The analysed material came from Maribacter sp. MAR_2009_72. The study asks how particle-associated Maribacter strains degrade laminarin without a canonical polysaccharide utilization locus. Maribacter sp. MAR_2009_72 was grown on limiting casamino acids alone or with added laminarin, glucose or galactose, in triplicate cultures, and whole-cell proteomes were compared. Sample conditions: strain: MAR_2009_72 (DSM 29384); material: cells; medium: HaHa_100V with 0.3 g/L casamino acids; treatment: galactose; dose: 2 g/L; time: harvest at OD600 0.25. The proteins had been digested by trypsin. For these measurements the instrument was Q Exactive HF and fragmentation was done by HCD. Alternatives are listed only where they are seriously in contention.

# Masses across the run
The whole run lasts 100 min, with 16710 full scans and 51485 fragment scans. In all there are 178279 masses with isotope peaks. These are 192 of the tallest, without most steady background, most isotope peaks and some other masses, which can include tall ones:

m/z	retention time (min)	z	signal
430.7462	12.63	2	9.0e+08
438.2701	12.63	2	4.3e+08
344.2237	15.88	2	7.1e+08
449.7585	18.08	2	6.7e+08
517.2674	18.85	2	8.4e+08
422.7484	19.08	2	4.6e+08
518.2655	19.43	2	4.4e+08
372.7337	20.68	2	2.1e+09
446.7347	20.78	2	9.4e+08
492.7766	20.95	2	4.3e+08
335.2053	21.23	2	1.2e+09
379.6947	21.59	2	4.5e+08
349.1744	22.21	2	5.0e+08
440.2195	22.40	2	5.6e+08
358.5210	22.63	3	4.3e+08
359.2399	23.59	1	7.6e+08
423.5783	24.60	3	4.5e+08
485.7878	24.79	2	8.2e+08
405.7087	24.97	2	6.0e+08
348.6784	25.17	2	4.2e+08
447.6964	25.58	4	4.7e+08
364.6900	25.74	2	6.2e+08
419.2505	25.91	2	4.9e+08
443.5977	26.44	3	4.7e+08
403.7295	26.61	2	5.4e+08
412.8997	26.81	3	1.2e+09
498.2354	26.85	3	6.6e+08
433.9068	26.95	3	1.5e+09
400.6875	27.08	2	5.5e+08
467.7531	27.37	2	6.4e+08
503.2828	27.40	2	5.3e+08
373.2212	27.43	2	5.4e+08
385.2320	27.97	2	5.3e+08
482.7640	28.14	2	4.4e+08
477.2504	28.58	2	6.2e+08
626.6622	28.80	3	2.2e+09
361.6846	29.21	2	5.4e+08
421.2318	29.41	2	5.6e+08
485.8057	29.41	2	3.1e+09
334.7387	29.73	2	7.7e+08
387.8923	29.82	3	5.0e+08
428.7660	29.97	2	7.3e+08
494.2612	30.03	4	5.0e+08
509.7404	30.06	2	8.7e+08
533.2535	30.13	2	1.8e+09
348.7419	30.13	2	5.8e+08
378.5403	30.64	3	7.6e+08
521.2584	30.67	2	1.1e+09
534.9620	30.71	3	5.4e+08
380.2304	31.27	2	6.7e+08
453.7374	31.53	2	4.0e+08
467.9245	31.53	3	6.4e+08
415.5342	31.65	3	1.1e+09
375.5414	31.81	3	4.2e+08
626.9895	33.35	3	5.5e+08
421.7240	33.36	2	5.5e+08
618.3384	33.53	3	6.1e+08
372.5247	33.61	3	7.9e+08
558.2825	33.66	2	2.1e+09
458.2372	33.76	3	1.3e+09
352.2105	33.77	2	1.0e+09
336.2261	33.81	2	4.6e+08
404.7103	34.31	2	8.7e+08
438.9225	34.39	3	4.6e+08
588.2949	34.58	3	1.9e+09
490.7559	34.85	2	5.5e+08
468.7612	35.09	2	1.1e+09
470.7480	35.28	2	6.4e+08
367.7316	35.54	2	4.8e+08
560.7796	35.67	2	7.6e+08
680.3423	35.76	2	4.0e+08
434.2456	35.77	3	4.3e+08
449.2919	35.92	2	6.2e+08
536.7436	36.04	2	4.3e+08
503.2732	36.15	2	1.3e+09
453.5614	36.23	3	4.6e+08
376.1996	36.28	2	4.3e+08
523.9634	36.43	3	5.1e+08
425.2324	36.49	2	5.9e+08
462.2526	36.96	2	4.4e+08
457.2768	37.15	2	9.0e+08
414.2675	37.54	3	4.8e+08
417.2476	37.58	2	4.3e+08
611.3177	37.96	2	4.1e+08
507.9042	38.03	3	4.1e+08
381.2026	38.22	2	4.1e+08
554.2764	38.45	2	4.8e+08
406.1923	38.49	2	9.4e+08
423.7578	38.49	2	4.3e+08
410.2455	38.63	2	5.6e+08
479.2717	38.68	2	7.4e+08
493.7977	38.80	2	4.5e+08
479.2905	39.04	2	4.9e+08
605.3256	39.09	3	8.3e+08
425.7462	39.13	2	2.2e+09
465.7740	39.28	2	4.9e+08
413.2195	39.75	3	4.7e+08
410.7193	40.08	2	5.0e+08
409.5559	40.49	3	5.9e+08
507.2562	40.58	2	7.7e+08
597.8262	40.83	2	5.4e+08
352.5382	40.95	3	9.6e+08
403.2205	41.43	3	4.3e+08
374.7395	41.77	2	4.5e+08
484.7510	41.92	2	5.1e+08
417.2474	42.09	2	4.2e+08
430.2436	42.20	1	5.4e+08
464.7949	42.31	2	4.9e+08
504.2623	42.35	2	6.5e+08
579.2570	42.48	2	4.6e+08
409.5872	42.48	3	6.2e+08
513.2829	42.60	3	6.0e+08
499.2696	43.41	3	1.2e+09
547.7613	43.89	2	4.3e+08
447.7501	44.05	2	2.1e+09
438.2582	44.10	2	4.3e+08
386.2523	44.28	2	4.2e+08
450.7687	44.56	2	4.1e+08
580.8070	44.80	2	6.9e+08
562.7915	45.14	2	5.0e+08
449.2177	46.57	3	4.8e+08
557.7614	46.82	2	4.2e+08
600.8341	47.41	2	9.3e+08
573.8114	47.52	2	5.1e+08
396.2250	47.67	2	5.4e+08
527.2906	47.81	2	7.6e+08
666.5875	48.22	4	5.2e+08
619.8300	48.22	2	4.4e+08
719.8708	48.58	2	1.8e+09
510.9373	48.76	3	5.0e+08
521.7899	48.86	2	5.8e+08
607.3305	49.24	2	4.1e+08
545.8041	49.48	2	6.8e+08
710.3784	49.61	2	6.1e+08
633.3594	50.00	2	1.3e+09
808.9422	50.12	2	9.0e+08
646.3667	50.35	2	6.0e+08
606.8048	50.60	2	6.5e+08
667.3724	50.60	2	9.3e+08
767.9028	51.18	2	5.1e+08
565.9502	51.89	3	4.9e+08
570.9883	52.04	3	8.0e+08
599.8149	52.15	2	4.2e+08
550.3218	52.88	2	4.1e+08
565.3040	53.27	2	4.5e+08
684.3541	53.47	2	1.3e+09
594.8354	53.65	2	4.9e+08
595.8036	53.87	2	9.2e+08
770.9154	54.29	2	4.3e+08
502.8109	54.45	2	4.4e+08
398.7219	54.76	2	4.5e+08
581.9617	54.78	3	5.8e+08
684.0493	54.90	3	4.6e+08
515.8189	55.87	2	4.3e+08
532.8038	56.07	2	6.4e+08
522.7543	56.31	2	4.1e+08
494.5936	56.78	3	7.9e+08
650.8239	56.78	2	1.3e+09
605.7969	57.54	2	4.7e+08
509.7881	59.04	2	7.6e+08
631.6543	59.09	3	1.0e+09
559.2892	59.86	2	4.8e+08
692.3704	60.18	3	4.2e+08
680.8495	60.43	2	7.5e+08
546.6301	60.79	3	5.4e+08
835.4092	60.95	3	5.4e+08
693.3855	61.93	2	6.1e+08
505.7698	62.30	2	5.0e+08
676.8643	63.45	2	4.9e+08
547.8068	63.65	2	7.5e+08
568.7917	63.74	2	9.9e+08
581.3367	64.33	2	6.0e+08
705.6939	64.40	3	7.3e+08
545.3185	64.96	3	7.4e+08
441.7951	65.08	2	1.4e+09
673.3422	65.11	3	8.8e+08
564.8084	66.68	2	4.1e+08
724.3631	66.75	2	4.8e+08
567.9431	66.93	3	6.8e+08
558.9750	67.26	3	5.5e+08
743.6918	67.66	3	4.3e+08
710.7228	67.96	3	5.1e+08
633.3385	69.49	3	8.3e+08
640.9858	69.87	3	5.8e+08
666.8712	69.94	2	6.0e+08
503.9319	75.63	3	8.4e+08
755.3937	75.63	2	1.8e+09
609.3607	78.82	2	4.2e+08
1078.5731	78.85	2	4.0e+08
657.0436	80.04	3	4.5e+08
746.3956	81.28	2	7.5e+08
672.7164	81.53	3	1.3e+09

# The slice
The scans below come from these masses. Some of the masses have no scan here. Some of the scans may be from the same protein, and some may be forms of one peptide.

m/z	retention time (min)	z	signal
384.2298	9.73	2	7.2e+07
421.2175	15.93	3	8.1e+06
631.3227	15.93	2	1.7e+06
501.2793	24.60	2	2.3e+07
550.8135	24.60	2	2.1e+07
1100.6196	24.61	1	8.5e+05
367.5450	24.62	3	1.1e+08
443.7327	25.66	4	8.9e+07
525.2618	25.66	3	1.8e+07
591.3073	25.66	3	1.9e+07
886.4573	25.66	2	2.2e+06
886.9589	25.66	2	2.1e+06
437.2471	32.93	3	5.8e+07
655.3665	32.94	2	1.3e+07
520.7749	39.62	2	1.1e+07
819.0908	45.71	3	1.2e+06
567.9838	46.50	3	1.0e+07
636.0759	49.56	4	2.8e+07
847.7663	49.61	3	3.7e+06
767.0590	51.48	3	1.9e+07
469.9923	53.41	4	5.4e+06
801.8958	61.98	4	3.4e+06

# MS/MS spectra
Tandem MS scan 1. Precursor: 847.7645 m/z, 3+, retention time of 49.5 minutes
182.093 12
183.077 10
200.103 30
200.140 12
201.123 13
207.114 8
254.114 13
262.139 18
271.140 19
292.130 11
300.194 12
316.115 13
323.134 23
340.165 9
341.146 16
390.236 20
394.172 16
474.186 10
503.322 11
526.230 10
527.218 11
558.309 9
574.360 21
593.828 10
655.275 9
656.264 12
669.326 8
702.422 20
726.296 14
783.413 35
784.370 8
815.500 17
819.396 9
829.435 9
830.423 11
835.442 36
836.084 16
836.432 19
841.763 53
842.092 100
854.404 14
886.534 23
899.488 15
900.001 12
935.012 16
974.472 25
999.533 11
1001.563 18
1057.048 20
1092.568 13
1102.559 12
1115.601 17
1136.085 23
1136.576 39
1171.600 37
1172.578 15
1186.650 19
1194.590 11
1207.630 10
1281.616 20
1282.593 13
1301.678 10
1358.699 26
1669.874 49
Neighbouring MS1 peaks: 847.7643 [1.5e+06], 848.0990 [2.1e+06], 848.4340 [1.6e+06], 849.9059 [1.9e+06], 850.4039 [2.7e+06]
Shortlist:
- QAASADEAKPTLGDANDALQALKDK - very strong, 99%
Peak annotations:
y2: 262.139
y3: 390.236
y4: 503.322
y5: 574.360
y6: 702.422
y7: 815.500
y8: 886.534
y9: 1001.563
y10: 1115.601
y10++: 558.309
y11: 1186.650
y11++: 593.828
y12: 1301.678
y13: 1358.699
y16: 1669.874
y16++: 835.442
y17++: 899.488
y18++: 935.012
y19++: 999.533
y20++: 1057.048
y21++: 1092.568
y22++: 1136.085
y23++: 1171.600
b2: 200.103
b3: 271.140
b2-H2O: 182.093
b2-NH3: 183.077
b3-NH3: 254.114
b4-H2O: 340.165
b4-NH3: 341.146
b6-H2O: 526.230
b6-NH3: 527.218
b7-H2O: 655.275
b7-NH3: 656.264
b8-H2O: 726.296
b9-H2O: 854.404
b14-H2O++: 669.326
precursor-H2O+++: 841.763
precursor-NH3+++: 842.092
int(AK): 200.140
int(ADE): 316.115

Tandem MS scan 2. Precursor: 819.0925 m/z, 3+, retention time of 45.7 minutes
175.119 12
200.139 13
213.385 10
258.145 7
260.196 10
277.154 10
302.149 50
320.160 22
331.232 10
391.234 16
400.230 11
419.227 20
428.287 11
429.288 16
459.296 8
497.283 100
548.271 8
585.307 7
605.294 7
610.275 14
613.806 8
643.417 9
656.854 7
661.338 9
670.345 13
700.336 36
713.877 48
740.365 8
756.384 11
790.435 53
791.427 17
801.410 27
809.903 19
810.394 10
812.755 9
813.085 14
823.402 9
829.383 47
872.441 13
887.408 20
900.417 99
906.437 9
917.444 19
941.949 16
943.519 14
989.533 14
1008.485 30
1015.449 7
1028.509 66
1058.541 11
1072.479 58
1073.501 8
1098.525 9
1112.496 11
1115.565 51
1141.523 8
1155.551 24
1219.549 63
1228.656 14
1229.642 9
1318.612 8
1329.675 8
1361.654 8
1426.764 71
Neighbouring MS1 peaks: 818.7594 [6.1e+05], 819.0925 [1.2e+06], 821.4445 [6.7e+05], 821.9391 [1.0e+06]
Shortlist:
- RQAASADEAKPTLGDANDALQALK as its M+1 isotope - very strong, 99%
Peak annotations:
y2: 260.196
y3: 331.232
y4: 459.296
y6: 643.417
y9: 943.519
y10: 1058.541
y11: 1115.565
y12: 1228.656
y13: 1329.675
y14: 1426.764
y14++: 713.877
b6: 585.307
b7: 700.336
b8: 829.383
b9: 900.417
b10: 1028.509
b12++: 613.806
b13++: 670.345
b15++: 756.384
b18++: 906.437
b19++: 941.949
y11-NH3: 1098.525
y13-NH3++: 656.854
b12-NH3++: 605.294
b13-H2O++: 661.338
precursor-H2O+++: 812.755
precursor-NH3+++: 813.085
int(AK): 200.139

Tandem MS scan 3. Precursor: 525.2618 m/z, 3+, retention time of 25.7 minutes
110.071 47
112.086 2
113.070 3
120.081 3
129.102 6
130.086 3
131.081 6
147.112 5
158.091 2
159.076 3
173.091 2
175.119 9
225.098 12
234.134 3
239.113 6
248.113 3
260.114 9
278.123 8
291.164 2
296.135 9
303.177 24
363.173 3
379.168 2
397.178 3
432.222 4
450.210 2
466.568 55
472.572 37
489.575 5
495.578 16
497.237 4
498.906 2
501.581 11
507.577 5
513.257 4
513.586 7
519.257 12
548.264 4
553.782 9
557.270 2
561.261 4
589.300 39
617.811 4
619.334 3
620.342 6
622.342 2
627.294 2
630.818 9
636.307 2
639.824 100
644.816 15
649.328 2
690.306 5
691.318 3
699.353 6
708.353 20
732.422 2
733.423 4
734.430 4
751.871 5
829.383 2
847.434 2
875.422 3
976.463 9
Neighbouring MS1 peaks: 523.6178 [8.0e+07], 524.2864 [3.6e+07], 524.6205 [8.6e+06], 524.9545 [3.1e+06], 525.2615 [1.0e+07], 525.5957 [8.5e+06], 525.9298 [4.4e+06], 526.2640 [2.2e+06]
Shortlist:
- ASHTAIFREEEQR - very strong, 99%
Peak annotations:
y1: 175.119
y2: 303.177
y3: 432.222
y4: 561.261
y5: 690.306
y7++: 497.237
y8++: 553.782
y9++: 589.300
y10++: 639.824
y11++: 708.353
y11+++: 472.572
y12++: 751.871
y12+++: 501.581
b2: 159.076
b3: 296.135
b4: 397.178
b11++: 636.307
y1-NH3: 158.091
y6-NH3: 829.383
y10-H2O++: 630.818
y11-H2O++: 699.353
b3-H2O: 278.123
b4-H2O: 379.168
b5-H2O: 450.210
b11-H2O++: 627.294
a2: 131.081
precursor-H2O+++: 519.257
int(TA): 173.091
int(SH): 225.098
int(HT): 239.113
Imm-H: 110.071
Imm-R-NH3: 112.086
Imm-F: 120.081

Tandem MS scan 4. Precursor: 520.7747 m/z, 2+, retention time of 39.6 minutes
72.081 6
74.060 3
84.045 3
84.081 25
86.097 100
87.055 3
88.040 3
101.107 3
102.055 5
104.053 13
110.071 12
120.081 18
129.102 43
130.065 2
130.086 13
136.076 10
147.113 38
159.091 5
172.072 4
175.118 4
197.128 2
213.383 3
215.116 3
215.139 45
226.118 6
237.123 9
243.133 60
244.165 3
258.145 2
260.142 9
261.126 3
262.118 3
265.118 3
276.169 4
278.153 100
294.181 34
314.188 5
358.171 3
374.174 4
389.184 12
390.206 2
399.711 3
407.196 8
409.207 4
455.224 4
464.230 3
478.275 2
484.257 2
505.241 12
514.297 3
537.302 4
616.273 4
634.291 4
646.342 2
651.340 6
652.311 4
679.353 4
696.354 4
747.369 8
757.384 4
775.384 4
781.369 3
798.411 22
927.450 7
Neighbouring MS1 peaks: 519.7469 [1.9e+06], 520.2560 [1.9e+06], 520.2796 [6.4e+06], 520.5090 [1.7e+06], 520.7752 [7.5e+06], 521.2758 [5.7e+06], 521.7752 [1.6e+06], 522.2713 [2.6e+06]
Shortlist:
- IEFNKDFK - very strong, 99%
Peak annotations:
y1: 147.113
y2: 294.181
y3: 409.207
y4: 537.302
y5: 651.340
y6: 798.411
y6++: 399.711
y7: 927.450
y7++: 464.230
b2: 243.133
b3: 390.206
b6: 747.369
y1-H2O: 129.102
y1-NH3: 130.086
y2-H2O: 276.169
y7-H2O++: 455.224
a2: 215.139
int(FN): 262.118
int(NKD): 358.171
int(FNKD): 505.241
Imm-E-H2O: 84.045
Imm-K-NH3: 84.081
Imm-L/I: 86.097
Imm-N: 87.055
Imm-D: 88.040
Imm-K: 101.107
Imm-E: 102.055
Imm-F: 120.081

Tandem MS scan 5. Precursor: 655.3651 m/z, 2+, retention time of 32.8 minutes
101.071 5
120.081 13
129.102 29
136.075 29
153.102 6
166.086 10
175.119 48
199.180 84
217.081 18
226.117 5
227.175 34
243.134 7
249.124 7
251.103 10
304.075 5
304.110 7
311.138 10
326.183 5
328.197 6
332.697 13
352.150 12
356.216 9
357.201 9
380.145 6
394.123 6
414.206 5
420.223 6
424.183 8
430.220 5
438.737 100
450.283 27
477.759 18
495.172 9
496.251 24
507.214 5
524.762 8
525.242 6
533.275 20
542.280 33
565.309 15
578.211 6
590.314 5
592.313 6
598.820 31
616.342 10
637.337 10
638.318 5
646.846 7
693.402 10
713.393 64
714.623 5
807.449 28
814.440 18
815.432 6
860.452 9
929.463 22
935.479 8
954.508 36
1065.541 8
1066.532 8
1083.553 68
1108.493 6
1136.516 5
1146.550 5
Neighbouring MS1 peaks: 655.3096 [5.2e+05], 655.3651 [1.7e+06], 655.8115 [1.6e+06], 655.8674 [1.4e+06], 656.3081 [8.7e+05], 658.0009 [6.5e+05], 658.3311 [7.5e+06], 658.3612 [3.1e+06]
Shortlist:
- IIEFNKDFKR - very strong, 99%
Peak annotations:
y1: 175.119
y3: 450.283
y4: 565.309
y5: 693.402
y6: 807.449
y7: 954.508
y7++: 477.759
y8: 1083.553
y8++: 542.280
y9++: 598.820
b2: 227.175
b3: 356.216
b7: 860.452
y8-H2O: 1065.541
y8-NH3: 1066.532
y8-H2O++: 533.275
y9-NH3++: 590.314
a2: 199.180
precursor-NH3++: 646.846
int(IE): 243.134
Imm-F: 120.081
Looks chimeric with: TDYDTPPVSASR (2+, m/z 654.81): b2 217.081, b3 380.145, b4 495.172, y6 616.342, y7 713.393, y8 814.440, y9 929.463

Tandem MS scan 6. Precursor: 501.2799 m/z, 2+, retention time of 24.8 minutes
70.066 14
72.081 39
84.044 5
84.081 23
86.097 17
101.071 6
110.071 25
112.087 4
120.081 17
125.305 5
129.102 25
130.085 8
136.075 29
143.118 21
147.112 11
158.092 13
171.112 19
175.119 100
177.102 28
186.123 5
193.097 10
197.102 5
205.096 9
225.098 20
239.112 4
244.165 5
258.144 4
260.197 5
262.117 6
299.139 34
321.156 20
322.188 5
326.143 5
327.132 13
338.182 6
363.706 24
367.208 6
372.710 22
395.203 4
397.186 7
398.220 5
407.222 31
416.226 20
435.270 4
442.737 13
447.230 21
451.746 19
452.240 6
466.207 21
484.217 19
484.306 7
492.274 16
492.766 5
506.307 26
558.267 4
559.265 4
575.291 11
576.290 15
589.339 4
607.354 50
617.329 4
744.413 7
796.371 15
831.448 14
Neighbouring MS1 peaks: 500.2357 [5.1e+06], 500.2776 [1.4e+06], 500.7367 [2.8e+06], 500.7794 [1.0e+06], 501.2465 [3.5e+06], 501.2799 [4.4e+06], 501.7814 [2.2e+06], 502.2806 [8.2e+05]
Shortlist:
- VASHTAIFR - very strong, 99%
Peak annotations:
y1: 175.119
y2: 322.188
y3: 435.270
y4: 506.307
y5: 607.354
y6: 744.413
y6++: 372.710
y7: 831.448
y7++: 416.226
y8++: 451.746
b2: 171.112
b3: 258.144
b4: 395.203
y1-NH3: 158.092
y5-H2O: 589.339
y6-H2O++: 363.706
y7-H2O++: 407.222
y8-H2O++: 442.737
a2: 143.118
a4: 367.208
precursor-H2O++: 492.274
precursor-NH3++: 492.766
int(SH-CO): 197.102
int(SH): 225.098
int(HT): 239.112
int(SHT): 326.143
Imm-V: 72.081
Imm-L/I: 86.097
Imm-H: 110.071
Imm-R-NH3: 112.087
Imm-F: 120.081

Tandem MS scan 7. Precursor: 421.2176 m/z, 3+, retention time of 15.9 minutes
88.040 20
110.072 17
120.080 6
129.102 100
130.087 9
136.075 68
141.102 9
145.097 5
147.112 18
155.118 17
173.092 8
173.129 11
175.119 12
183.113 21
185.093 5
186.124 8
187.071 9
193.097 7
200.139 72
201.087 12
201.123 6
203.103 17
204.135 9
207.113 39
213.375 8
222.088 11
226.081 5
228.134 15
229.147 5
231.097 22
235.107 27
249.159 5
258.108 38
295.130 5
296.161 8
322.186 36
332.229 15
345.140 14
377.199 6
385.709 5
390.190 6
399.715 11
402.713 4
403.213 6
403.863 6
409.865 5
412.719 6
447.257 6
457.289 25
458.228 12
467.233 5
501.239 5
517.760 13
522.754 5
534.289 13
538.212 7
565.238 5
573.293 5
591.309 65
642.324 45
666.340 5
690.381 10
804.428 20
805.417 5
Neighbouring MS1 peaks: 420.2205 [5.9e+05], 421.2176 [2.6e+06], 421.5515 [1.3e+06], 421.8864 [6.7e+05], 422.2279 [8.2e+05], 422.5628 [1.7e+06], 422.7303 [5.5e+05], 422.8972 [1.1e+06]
Shortlist:
- NLTENVGSDKGK - very strong, 99%
Peak annotations:
y1: 147.112
y2: 204.135
y3: 332.229
y4: 447.257
y5: 534.289
y6: 591.309
y6++: 296.161
y7: 690.381
y8: 804.428
y8++: 402.713
y9++: 467.233
y10++: 517.760
b2: 228.134
b4: 458.228
y1-H2O: 129.102
y1-NH3: 130.087
y2-H2O: 186.124
y6-H2O: 573.293
a2: 200.139
int(TEN): 345.140
Imm-D: 88.040

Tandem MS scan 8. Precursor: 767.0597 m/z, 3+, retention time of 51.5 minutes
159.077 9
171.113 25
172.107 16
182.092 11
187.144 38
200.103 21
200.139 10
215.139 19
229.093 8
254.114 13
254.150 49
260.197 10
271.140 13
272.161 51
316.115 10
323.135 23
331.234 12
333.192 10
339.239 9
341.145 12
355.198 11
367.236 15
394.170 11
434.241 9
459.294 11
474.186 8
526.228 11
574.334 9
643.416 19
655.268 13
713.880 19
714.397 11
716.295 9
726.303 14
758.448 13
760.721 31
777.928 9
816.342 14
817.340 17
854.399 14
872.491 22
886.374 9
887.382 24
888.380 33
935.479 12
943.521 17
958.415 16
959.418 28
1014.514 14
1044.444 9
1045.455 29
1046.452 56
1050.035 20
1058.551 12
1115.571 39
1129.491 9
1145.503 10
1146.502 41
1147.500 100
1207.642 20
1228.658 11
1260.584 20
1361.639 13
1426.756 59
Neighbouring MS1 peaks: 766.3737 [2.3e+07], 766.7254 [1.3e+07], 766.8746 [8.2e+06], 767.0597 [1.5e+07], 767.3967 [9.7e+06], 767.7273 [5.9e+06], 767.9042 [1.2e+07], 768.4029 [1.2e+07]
Shortlist:
- QAASADEAKPTLGDANDALQALK as its M+1 isotope - very strong, 99%
Peak annotations:
y2: 260.197
y3: 331.234
y4: 459.294
y6: 643.416
y7: 758.448
y8: 872.491
y9: 943.521
y10: 1058.551
y11: 1115.571
y12: 1228.658
y14: 1426.756
y14++: 713.880
y15++: 777.928
y18++: 935.479
y20++: 1014.514
y21++: 1050.035
b2: 200.103
b3: 271.140
b2-H2O: 182.092
b3-NH3: 254.114
b4-NH3: 341.145
b6-H2O: 526.228
b7-H2O: 655.268
b8-H2O: 726.303
b9-H2O: 854.399
a2: 172.107
precursor-H2O+++: 760.721
int(TLG-H2O): 254.150
int(TLG): 272.161
int(ADE): 316.115

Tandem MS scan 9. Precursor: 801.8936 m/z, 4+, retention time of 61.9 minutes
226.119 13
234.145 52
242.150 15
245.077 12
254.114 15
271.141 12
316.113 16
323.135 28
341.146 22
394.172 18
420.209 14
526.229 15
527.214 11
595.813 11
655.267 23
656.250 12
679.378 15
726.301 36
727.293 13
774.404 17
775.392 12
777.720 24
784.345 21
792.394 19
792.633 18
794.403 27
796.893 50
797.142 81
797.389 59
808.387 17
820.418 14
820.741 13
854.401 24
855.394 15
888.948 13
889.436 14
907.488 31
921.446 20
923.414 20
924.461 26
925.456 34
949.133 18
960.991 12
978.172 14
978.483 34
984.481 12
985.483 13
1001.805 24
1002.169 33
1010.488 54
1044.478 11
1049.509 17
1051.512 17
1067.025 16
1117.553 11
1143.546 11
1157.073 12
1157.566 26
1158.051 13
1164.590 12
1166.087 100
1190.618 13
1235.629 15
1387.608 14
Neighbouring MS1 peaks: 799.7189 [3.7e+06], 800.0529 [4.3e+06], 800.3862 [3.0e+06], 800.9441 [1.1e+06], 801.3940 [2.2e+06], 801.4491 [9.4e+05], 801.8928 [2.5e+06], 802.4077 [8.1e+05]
Shortlist:
- QAASADEAKPTLGDANDALQALKDKMEADSK as its M+2 isotope - very strong, 99%
Peak annotations:
y2: 234.145
y4: 420.209
y7: 808.387
y8: 923.414
y9: 1051.512
y10: 1164.590
y11: 1235.629
y14++: 774.404
y16++: 888.948
y17++: 924.461
y19++: 1010.488
y20++: 1067.025
y21++: 1117.553
y22++: 1166.087
y22+++: 777.720
y23+++: 820.418
y26+++: 925.456
y27+++: 949.133
b3: 271.141
b20++: 984.481
y22-H2O++: 1157.073
y22-NH3++: 1157.566
b3-NH3: 254.114
b4-NH3: 341.146
b6-H2O: 526.229
b6-NH3: 527.214
b7-H2O: 655.267
b7-NH3: 656.250
b8-H2O: 726.301
b8-NH3: 727.293
b9-H2O: 854.401
b9-NH3: 855.394
precursor-H2O++++: 796.893
precursor-NH3++++: 797.142
int(LQ): 242.150
int(DE): 245.077
int(ADE): 316.113
precursor-NH3++++ 13C: 797.389

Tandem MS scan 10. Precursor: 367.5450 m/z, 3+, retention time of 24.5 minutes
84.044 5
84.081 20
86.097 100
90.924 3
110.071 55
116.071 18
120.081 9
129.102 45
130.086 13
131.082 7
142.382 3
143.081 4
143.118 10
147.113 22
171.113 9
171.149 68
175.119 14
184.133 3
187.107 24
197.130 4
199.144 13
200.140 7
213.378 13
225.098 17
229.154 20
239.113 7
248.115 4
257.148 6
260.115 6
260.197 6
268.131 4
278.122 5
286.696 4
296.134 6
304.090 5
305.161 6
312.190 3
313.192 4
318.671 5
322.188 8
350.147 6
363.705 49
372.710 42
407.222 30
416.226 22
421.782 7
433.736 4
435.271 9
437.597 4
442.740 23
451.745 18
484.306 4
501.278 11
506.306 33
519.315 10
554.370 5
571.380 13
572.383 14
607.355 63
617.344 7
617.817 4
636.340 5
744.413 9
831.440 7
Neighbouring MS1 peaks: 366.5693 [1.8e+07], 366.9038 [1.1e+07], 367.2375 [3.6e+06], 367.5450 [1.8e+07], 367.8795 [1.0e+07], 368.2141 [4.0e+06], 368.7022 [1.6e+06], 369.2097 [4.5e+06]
Compared with scan 6, this peptide measures about 99.07 Da heavier. The two peak together, so the shorter may have broken off the longer in the ion source. Recurring here: that scan's y3, y4, y5, y6, y6++, y7, y7++ and y8++.
Shortlist:
- VVASHTAIFR - very strong, 99%
Peak annotations:
y1: 175.119
y2: 322.188
y3: 435.271
y4: 506.306
y5: 607.355
y6: 744.413
y6++: 372.710
y7: 831.440
y7++: 416.226
y8++: 451.745
y9++: 501.278
b2: 199.144
y2-NH3: 305.161
y6-H2O++: 363.705
y7-H2O++: 407.222
y8-H2O++: 442.740
a2: 171.149
int(VA-CO): 143.118
int(VA): 171.113
int(SH): 225.098
int(HT): 239.113
int(ASH-H2O): 278.122
int(ASH): 296.134
Imm-L/I: 86.097
Imm-H: 110.071
Imm-F: 120.081

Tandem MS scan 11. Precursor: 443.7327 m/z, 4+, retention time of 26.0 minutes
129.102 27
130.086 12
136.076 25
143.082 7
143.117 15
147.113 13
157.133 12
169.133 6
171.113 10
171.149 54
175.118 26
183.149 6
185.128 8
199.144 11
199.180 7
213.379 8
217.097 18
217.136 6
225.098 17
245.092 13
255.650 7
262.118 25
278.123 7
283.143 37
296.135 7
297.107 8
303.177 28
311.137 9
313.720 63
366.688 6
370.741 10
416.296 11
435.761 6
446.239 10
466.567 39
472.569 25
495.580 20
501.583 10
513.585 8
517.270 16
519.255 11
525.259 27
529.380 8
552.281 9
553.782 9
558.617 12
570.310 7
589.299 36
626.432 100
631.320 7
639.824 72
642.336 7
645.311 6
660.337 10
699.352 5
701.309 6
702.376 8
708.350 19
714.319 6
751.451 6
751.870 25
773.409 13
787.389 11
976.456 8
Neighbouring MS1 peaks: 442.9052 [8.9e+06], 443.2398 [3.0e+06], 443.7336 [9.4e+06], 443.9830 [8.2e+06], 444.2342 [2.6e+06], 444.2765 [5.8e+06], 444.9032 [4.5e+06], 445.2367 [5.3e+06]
Against scan 3, the neutral mass is about 198.14 Da heavier. The two peak together, so the shorter may have broken off the longer in the ion source. The peaks in common include that scan's y2, y8++, y9++, y10++, y11++, y11+++, y12++ and y12+++.
Shortlist:
- VVASHTAIFREEEQR - very strong, 99%
Peak annotations:
y1: 175.118
y2: 303.177
y8++: 553.782
y9++: 589.299
y10++: 639.824
y11++: 708.350
y11+++: 472.569
y12++: 751.870
y12+++: 501.583
y13++: 787.389
y13+++: 525.259
b2: 199.144
y7-NH3: 976.456
y11-H2O++: 699.352
a2: 171.149
int(ASH-H2O): 278.123
int(ASH): 296.135

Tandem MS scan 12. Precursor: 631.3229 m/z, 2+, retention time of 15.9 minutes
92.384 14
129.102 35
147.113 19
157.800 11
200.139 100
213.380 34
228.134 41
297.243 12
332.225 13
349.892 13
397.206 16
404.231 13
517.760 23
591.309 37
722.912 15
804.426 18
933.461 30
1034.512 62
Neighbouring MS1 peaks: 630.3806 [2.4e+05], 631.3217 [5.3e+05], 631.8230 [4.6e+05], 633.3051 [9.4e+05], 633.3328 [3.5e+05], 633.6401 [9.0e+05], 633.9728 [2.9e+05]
Same neutral mass as scan 7, in a different charge state and at about the same time. The peaks in common include scan 7's b2, y1, y3, y6, y8 and y10++.
Shortlist:
- NLTENVGSDKGK - very strong, 99%
Peak annotations:
y1: 147.113
y3: 332.225
y6: 591.309
y8: 804.426
y9: 933.461
y10: 1034.512
y10++: 517.760
b2: 228.134
y1-H2O: 129.102
a2: 200.139

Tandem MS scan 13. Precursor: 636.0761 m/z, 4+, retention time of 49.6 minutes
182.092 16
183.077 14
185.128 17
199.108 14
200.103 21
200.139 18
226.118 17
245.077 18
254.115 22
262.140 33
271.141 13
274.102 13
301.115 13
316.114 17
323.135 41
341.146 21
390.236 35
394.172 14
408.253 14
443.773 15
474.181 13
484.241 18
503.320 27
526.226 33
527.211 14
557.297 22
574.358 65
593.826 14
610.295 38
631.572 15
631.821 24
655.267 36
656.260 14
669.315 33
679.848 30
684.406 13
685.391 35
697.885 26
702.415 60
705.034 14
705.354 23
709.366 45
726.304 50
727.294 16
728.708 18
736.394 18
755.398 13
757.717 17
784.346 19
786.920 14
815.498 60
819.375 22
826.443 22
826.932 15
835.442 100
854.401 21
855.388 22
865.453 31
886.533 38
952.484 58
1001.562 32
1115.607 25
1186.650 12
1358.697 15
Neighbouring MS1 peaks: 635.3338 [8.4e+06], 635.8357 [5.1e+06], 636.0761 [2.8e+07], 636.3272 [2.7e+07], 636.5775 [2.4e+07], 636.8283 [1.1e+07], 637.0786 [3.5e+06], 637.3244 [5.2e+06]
Same neutral mass as scan 1, in a different charge state and at about the same time. The peaks in common include scan 1's y7, y8, y9, y10, y11, y11++, y13 and y16++.
Shortlist:
- QAASADEAKPTLGDANDALQALKDK - very strong, 99%
Peak annotations:
y2: 262.140
y3: 390.236
y4: 503.320
y5: 574.358
y6: 702.415
y7: 815.498
y7++: 408.253
y8: 886.533
y8++: 443.773
y9: 1001.562
y10: 1115.607
y11: 1186.650
y11++: 593.826
y13: 1358.697
y13++: 679.848
y14++: 736.394
y15++: 786.920
y16++: 835.442
y16+++: 557.297
y20+++: 705.034
y21+++: 728.708
y22+++: 757.717
b2: 200.103
b3: 271.141
y6-H2O: 684.406
y6-NH3: 685.391
y16-H2O++: 826.443
y16-NH3++: 826.932
b2-H2O: 182.092
b2-NH3: 183.077
b3-NH3: 254.115
b4-NH3: 341.146
b6-H2O: 526.226
b6-NH3: 527.211
b7-H2O: 655.267
b7-NH3: 656.260
b8-H2O: 726.304
b8-NH3: 727.294
b9-H2O: 854.401
b9-NH3: 855.388
b14-H2O++: 669.315
b17-H2O++: 819.375
precursor-H2O++++: 631.572
precursor-NH3++++: 631.821
int(AL): 185.128
int(PT): 199.108
int(AK): 200.139
int(DE): 245.077
int(SAD): 274.102
int(DAN): 301.115
int(ADE): 316.114
int(PTLGD): 484.241
Looks chimeric with: FGISGVVGTNYR (2+, m/z 635.34): y5 610.295, y6 709.366, y8 865.453, y9 952.484

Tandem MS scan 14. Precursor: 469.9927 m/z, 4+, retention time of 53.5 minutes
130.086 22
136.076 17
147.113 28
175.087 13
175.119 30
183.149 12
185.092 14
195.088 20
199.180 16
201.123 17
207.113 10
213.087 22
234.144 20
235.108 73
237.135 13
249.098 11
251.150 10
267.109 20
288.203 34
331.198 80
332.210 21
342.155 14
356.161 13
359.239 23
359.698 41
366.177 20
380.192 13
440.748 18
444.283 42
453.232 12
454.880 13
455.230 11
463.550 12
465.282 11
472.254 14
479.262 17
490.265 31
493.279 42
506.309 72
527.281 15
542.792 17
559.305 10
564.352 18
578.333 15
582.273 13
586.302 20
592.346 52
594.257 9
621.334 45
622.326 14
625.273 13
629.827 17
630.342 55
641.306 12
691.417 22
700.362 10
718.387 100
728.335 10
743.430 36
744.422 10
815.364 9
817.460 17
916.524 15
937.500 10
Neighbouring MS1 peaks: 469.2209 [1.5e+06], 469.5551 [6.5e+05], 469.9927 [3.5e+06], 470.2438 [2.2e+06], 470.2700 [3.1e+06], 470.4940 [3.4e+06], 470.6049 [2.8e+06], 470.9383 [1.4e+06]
Shortlist:
- DFKVESSFGHIADLPSK - very strong, 99%
Peak annotations:
y1: 147.113
y2: 234.144
y3: 331.198
y4: 444.283
y5: 559.305
y6: 630.342
y7: 743.430
y8++: 440.748
y9: 937.500
y10++: 542.792
y11++: 586.302
y12++: 629.827
b4: 490.265
y1-NH3: 130.086
b4-H2O: 472.254
a2: 235.108
int(FGH): 342.155
Looks chimeric with: IIEHVVPDFAIR (3+, m/z 470.27): y1 175.119, y2 288.203, y3 359.239, b4 493.279, y4 506.309, b5 592.346, y5 621.334, b6 691.417, y6 718.387, y7 817.460, y8 916.524

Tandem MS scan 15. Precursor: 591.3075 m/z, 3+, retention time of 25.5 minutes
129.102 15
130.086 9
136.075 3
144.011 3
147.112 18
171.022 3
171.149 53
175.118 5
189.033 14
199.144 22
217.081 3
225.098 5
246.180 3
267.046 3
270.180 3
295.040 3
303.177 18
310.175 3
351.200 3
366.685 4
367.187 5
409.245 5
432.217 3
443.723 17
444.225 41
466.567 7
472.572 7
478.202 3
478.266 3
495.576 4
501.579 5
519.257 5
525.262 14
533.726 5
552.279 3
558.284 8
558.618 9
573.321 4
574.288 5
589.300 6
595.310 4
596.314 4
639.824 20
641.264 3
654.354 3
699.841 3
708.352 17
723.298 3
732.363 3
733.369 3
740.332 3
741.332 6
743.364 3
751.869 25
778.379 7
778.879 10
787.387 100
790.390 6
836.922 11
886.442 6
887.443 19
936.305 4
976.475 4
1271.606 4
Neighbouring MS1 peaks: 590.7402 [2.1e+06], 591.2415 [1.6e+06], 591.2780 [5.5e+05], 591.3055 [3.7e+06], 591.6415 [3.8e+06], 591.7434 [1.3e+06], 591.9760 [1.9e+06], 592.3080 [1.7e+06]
Same neutral mass as scan 11, in a different charge state and at about the same time. Recurring here: that scan's y2, y9++, y10++, y11++, y12++, y12+++, y13++ and y13+++.
Shortlist:
- VVASHTAIFREEEQR - very strong, 99%
Peak annotations:
y1: 175.118
y2: 303.177
y3: 432.217
y9++: 589.300
y10++: 639.824
y11++: 708.352
y12++: 751.869
y12+++: 501.579
y13++: 787.387
y13+++: 525.262
y14++: 836.922
y14+++: 558.284
b2: 199.144
b3: 270.180
y11-NH3++: 699.841
y13-H2O++: 778.379
y13-NH3++: 778.879
b14-H2O++: 790.390
a2: 171.149
int(SH): 225.098
y14+++ 13C: 558.618

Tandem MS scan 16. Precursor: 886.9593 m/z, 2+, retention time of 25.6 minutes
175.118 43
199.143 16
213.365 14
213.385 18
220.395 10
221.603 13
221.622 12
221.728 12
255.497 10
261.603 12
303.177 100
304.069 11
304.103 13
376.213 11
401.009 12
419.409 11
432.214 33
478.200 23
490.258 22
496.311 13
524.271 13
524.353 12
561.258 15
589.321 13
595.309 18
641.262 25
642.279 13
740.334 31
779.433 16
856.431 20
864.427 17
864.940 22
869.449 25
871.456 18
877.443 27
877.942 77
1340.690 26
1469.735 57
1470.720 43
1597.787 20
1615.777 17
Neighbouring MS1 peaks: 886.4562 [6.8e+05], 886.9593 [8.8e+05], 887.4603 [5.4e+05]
Shortlist:
- VVASHTAIFREEEQR as its M+1 isotope - very strong, 99%
Peak annotations:
y1: 175.118
y2: 303.177
y3: 432.214
y4: 561.258
b2: 199.143
b6: 595.309
b8: 779.433
b12: 1340.690
b13: 1469.735
b14: 1597.787
precursor-H2O++: 877.443
precursor-NH3++: 877.942

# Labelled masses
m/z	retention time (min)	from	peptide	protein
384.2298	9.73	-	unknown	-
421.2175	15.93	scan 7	NLTENVGSDKGK	a variant or close relative of topA
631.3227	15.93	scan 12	NLTENVGSDKGK	a variant or close relative of topA
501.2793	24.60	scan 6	VASHTAIFR	Small ribosomal subunit protein bS1 (A0A1H4J1W1)
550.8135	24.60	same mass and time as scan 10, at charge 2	VVASHTAIFR	Small ribosomal subunit protein bS1 (A0A1H4J1W1)
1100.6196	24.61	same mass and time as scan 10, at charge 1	VVASHTAIFR	Small ribosomal subunit protein bS1 (A0A1H4J1W1)
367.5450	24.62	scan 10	VVASHTAIFR	Small ribosomal subunit protein bS1 (A0A1H4J1W1)
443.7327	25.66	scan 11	VVASHTAIFREEEQR	Small ribosomal subunit protein bS1 (A0A1H4J1W1)
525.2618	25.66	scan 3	ASHTAIFREEEQR	Small ribosomal subunit protein bS1 (A0A1H4J1W1)
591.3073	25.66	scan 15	VVASHTAIFREEEQR	Small ribosomal subunit protein bS1 (A0A1H4J1W1)
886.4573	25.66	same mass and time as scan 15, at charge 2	VVASHTAIFREEEQR	Small ribosomal subunit protein bS1 (A0A1H4J1W1)
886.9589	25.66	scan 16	VVASHTAIFREEEQR as its M+1 isotope	Small ribosomal subunit protein bS1 (A0A1H4J1W1)
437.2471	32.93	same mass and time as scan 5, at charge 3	IIEFNKDFKR	Small ribosomal subunit protein bS1 (A0A1H4J1W1)
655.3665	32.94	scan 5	IIEFNKDFKR	Small ribosomal subunit protein bS1 (A0A1H4J1W1)
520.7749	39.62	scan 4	IEFNKDFK	Small ribosomal subunit protein bS1 (A0A1H4J1W1)
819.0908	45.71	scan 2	RQAASADEAKPTLGDANDALQALK as its M+1 isotope	Small ribosomal subunit protein bS1 (A0A1H4J1W1)
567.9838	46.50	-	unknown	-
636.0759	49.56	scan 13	QAASADEAKPTLGDANDALQALKDK	Small ribosomal subunit protein bS1 (A0A1H4J1W1)
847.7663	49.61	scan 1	QAASADEAKPTLGDANDALQALKDK	Small ribosomal subunit protein bS1 (A0A1H4J1W1)
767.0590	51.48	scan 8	QAASADEAKPTLGDANDALQALK as its M+1 isotope	Small ribosomal subunit protein bS1 (A0A1H4J1W1)
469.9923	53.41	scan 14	DFKVESSFGHIADLPSK	topA
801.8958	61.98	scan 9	QAASADEAKPTLGDANDALQALKDKMEADSK as its M+2 isotope	Small ribosomal subunit protein bS1 (A0A1H4J1W1)

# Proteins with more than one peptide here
- Scans 1, 2, 3, 4, 5, 6, 8, 9, 10, 11, 13, 15 and 16: 10 peptides of Small ribosomal subunit protein bS1 (SAMN05192540_0069, A0A1H4J1W1, Maribacter dokdonensis). These scans cover residues 546-570 and 578-609 of its 611 residues.
- Scans 7, 12 and 14: 2 peptides of DNA topoisomerase 1 (topA, A0A1H4JXZ1, Maribacter dokdonensis) or of its close relatives.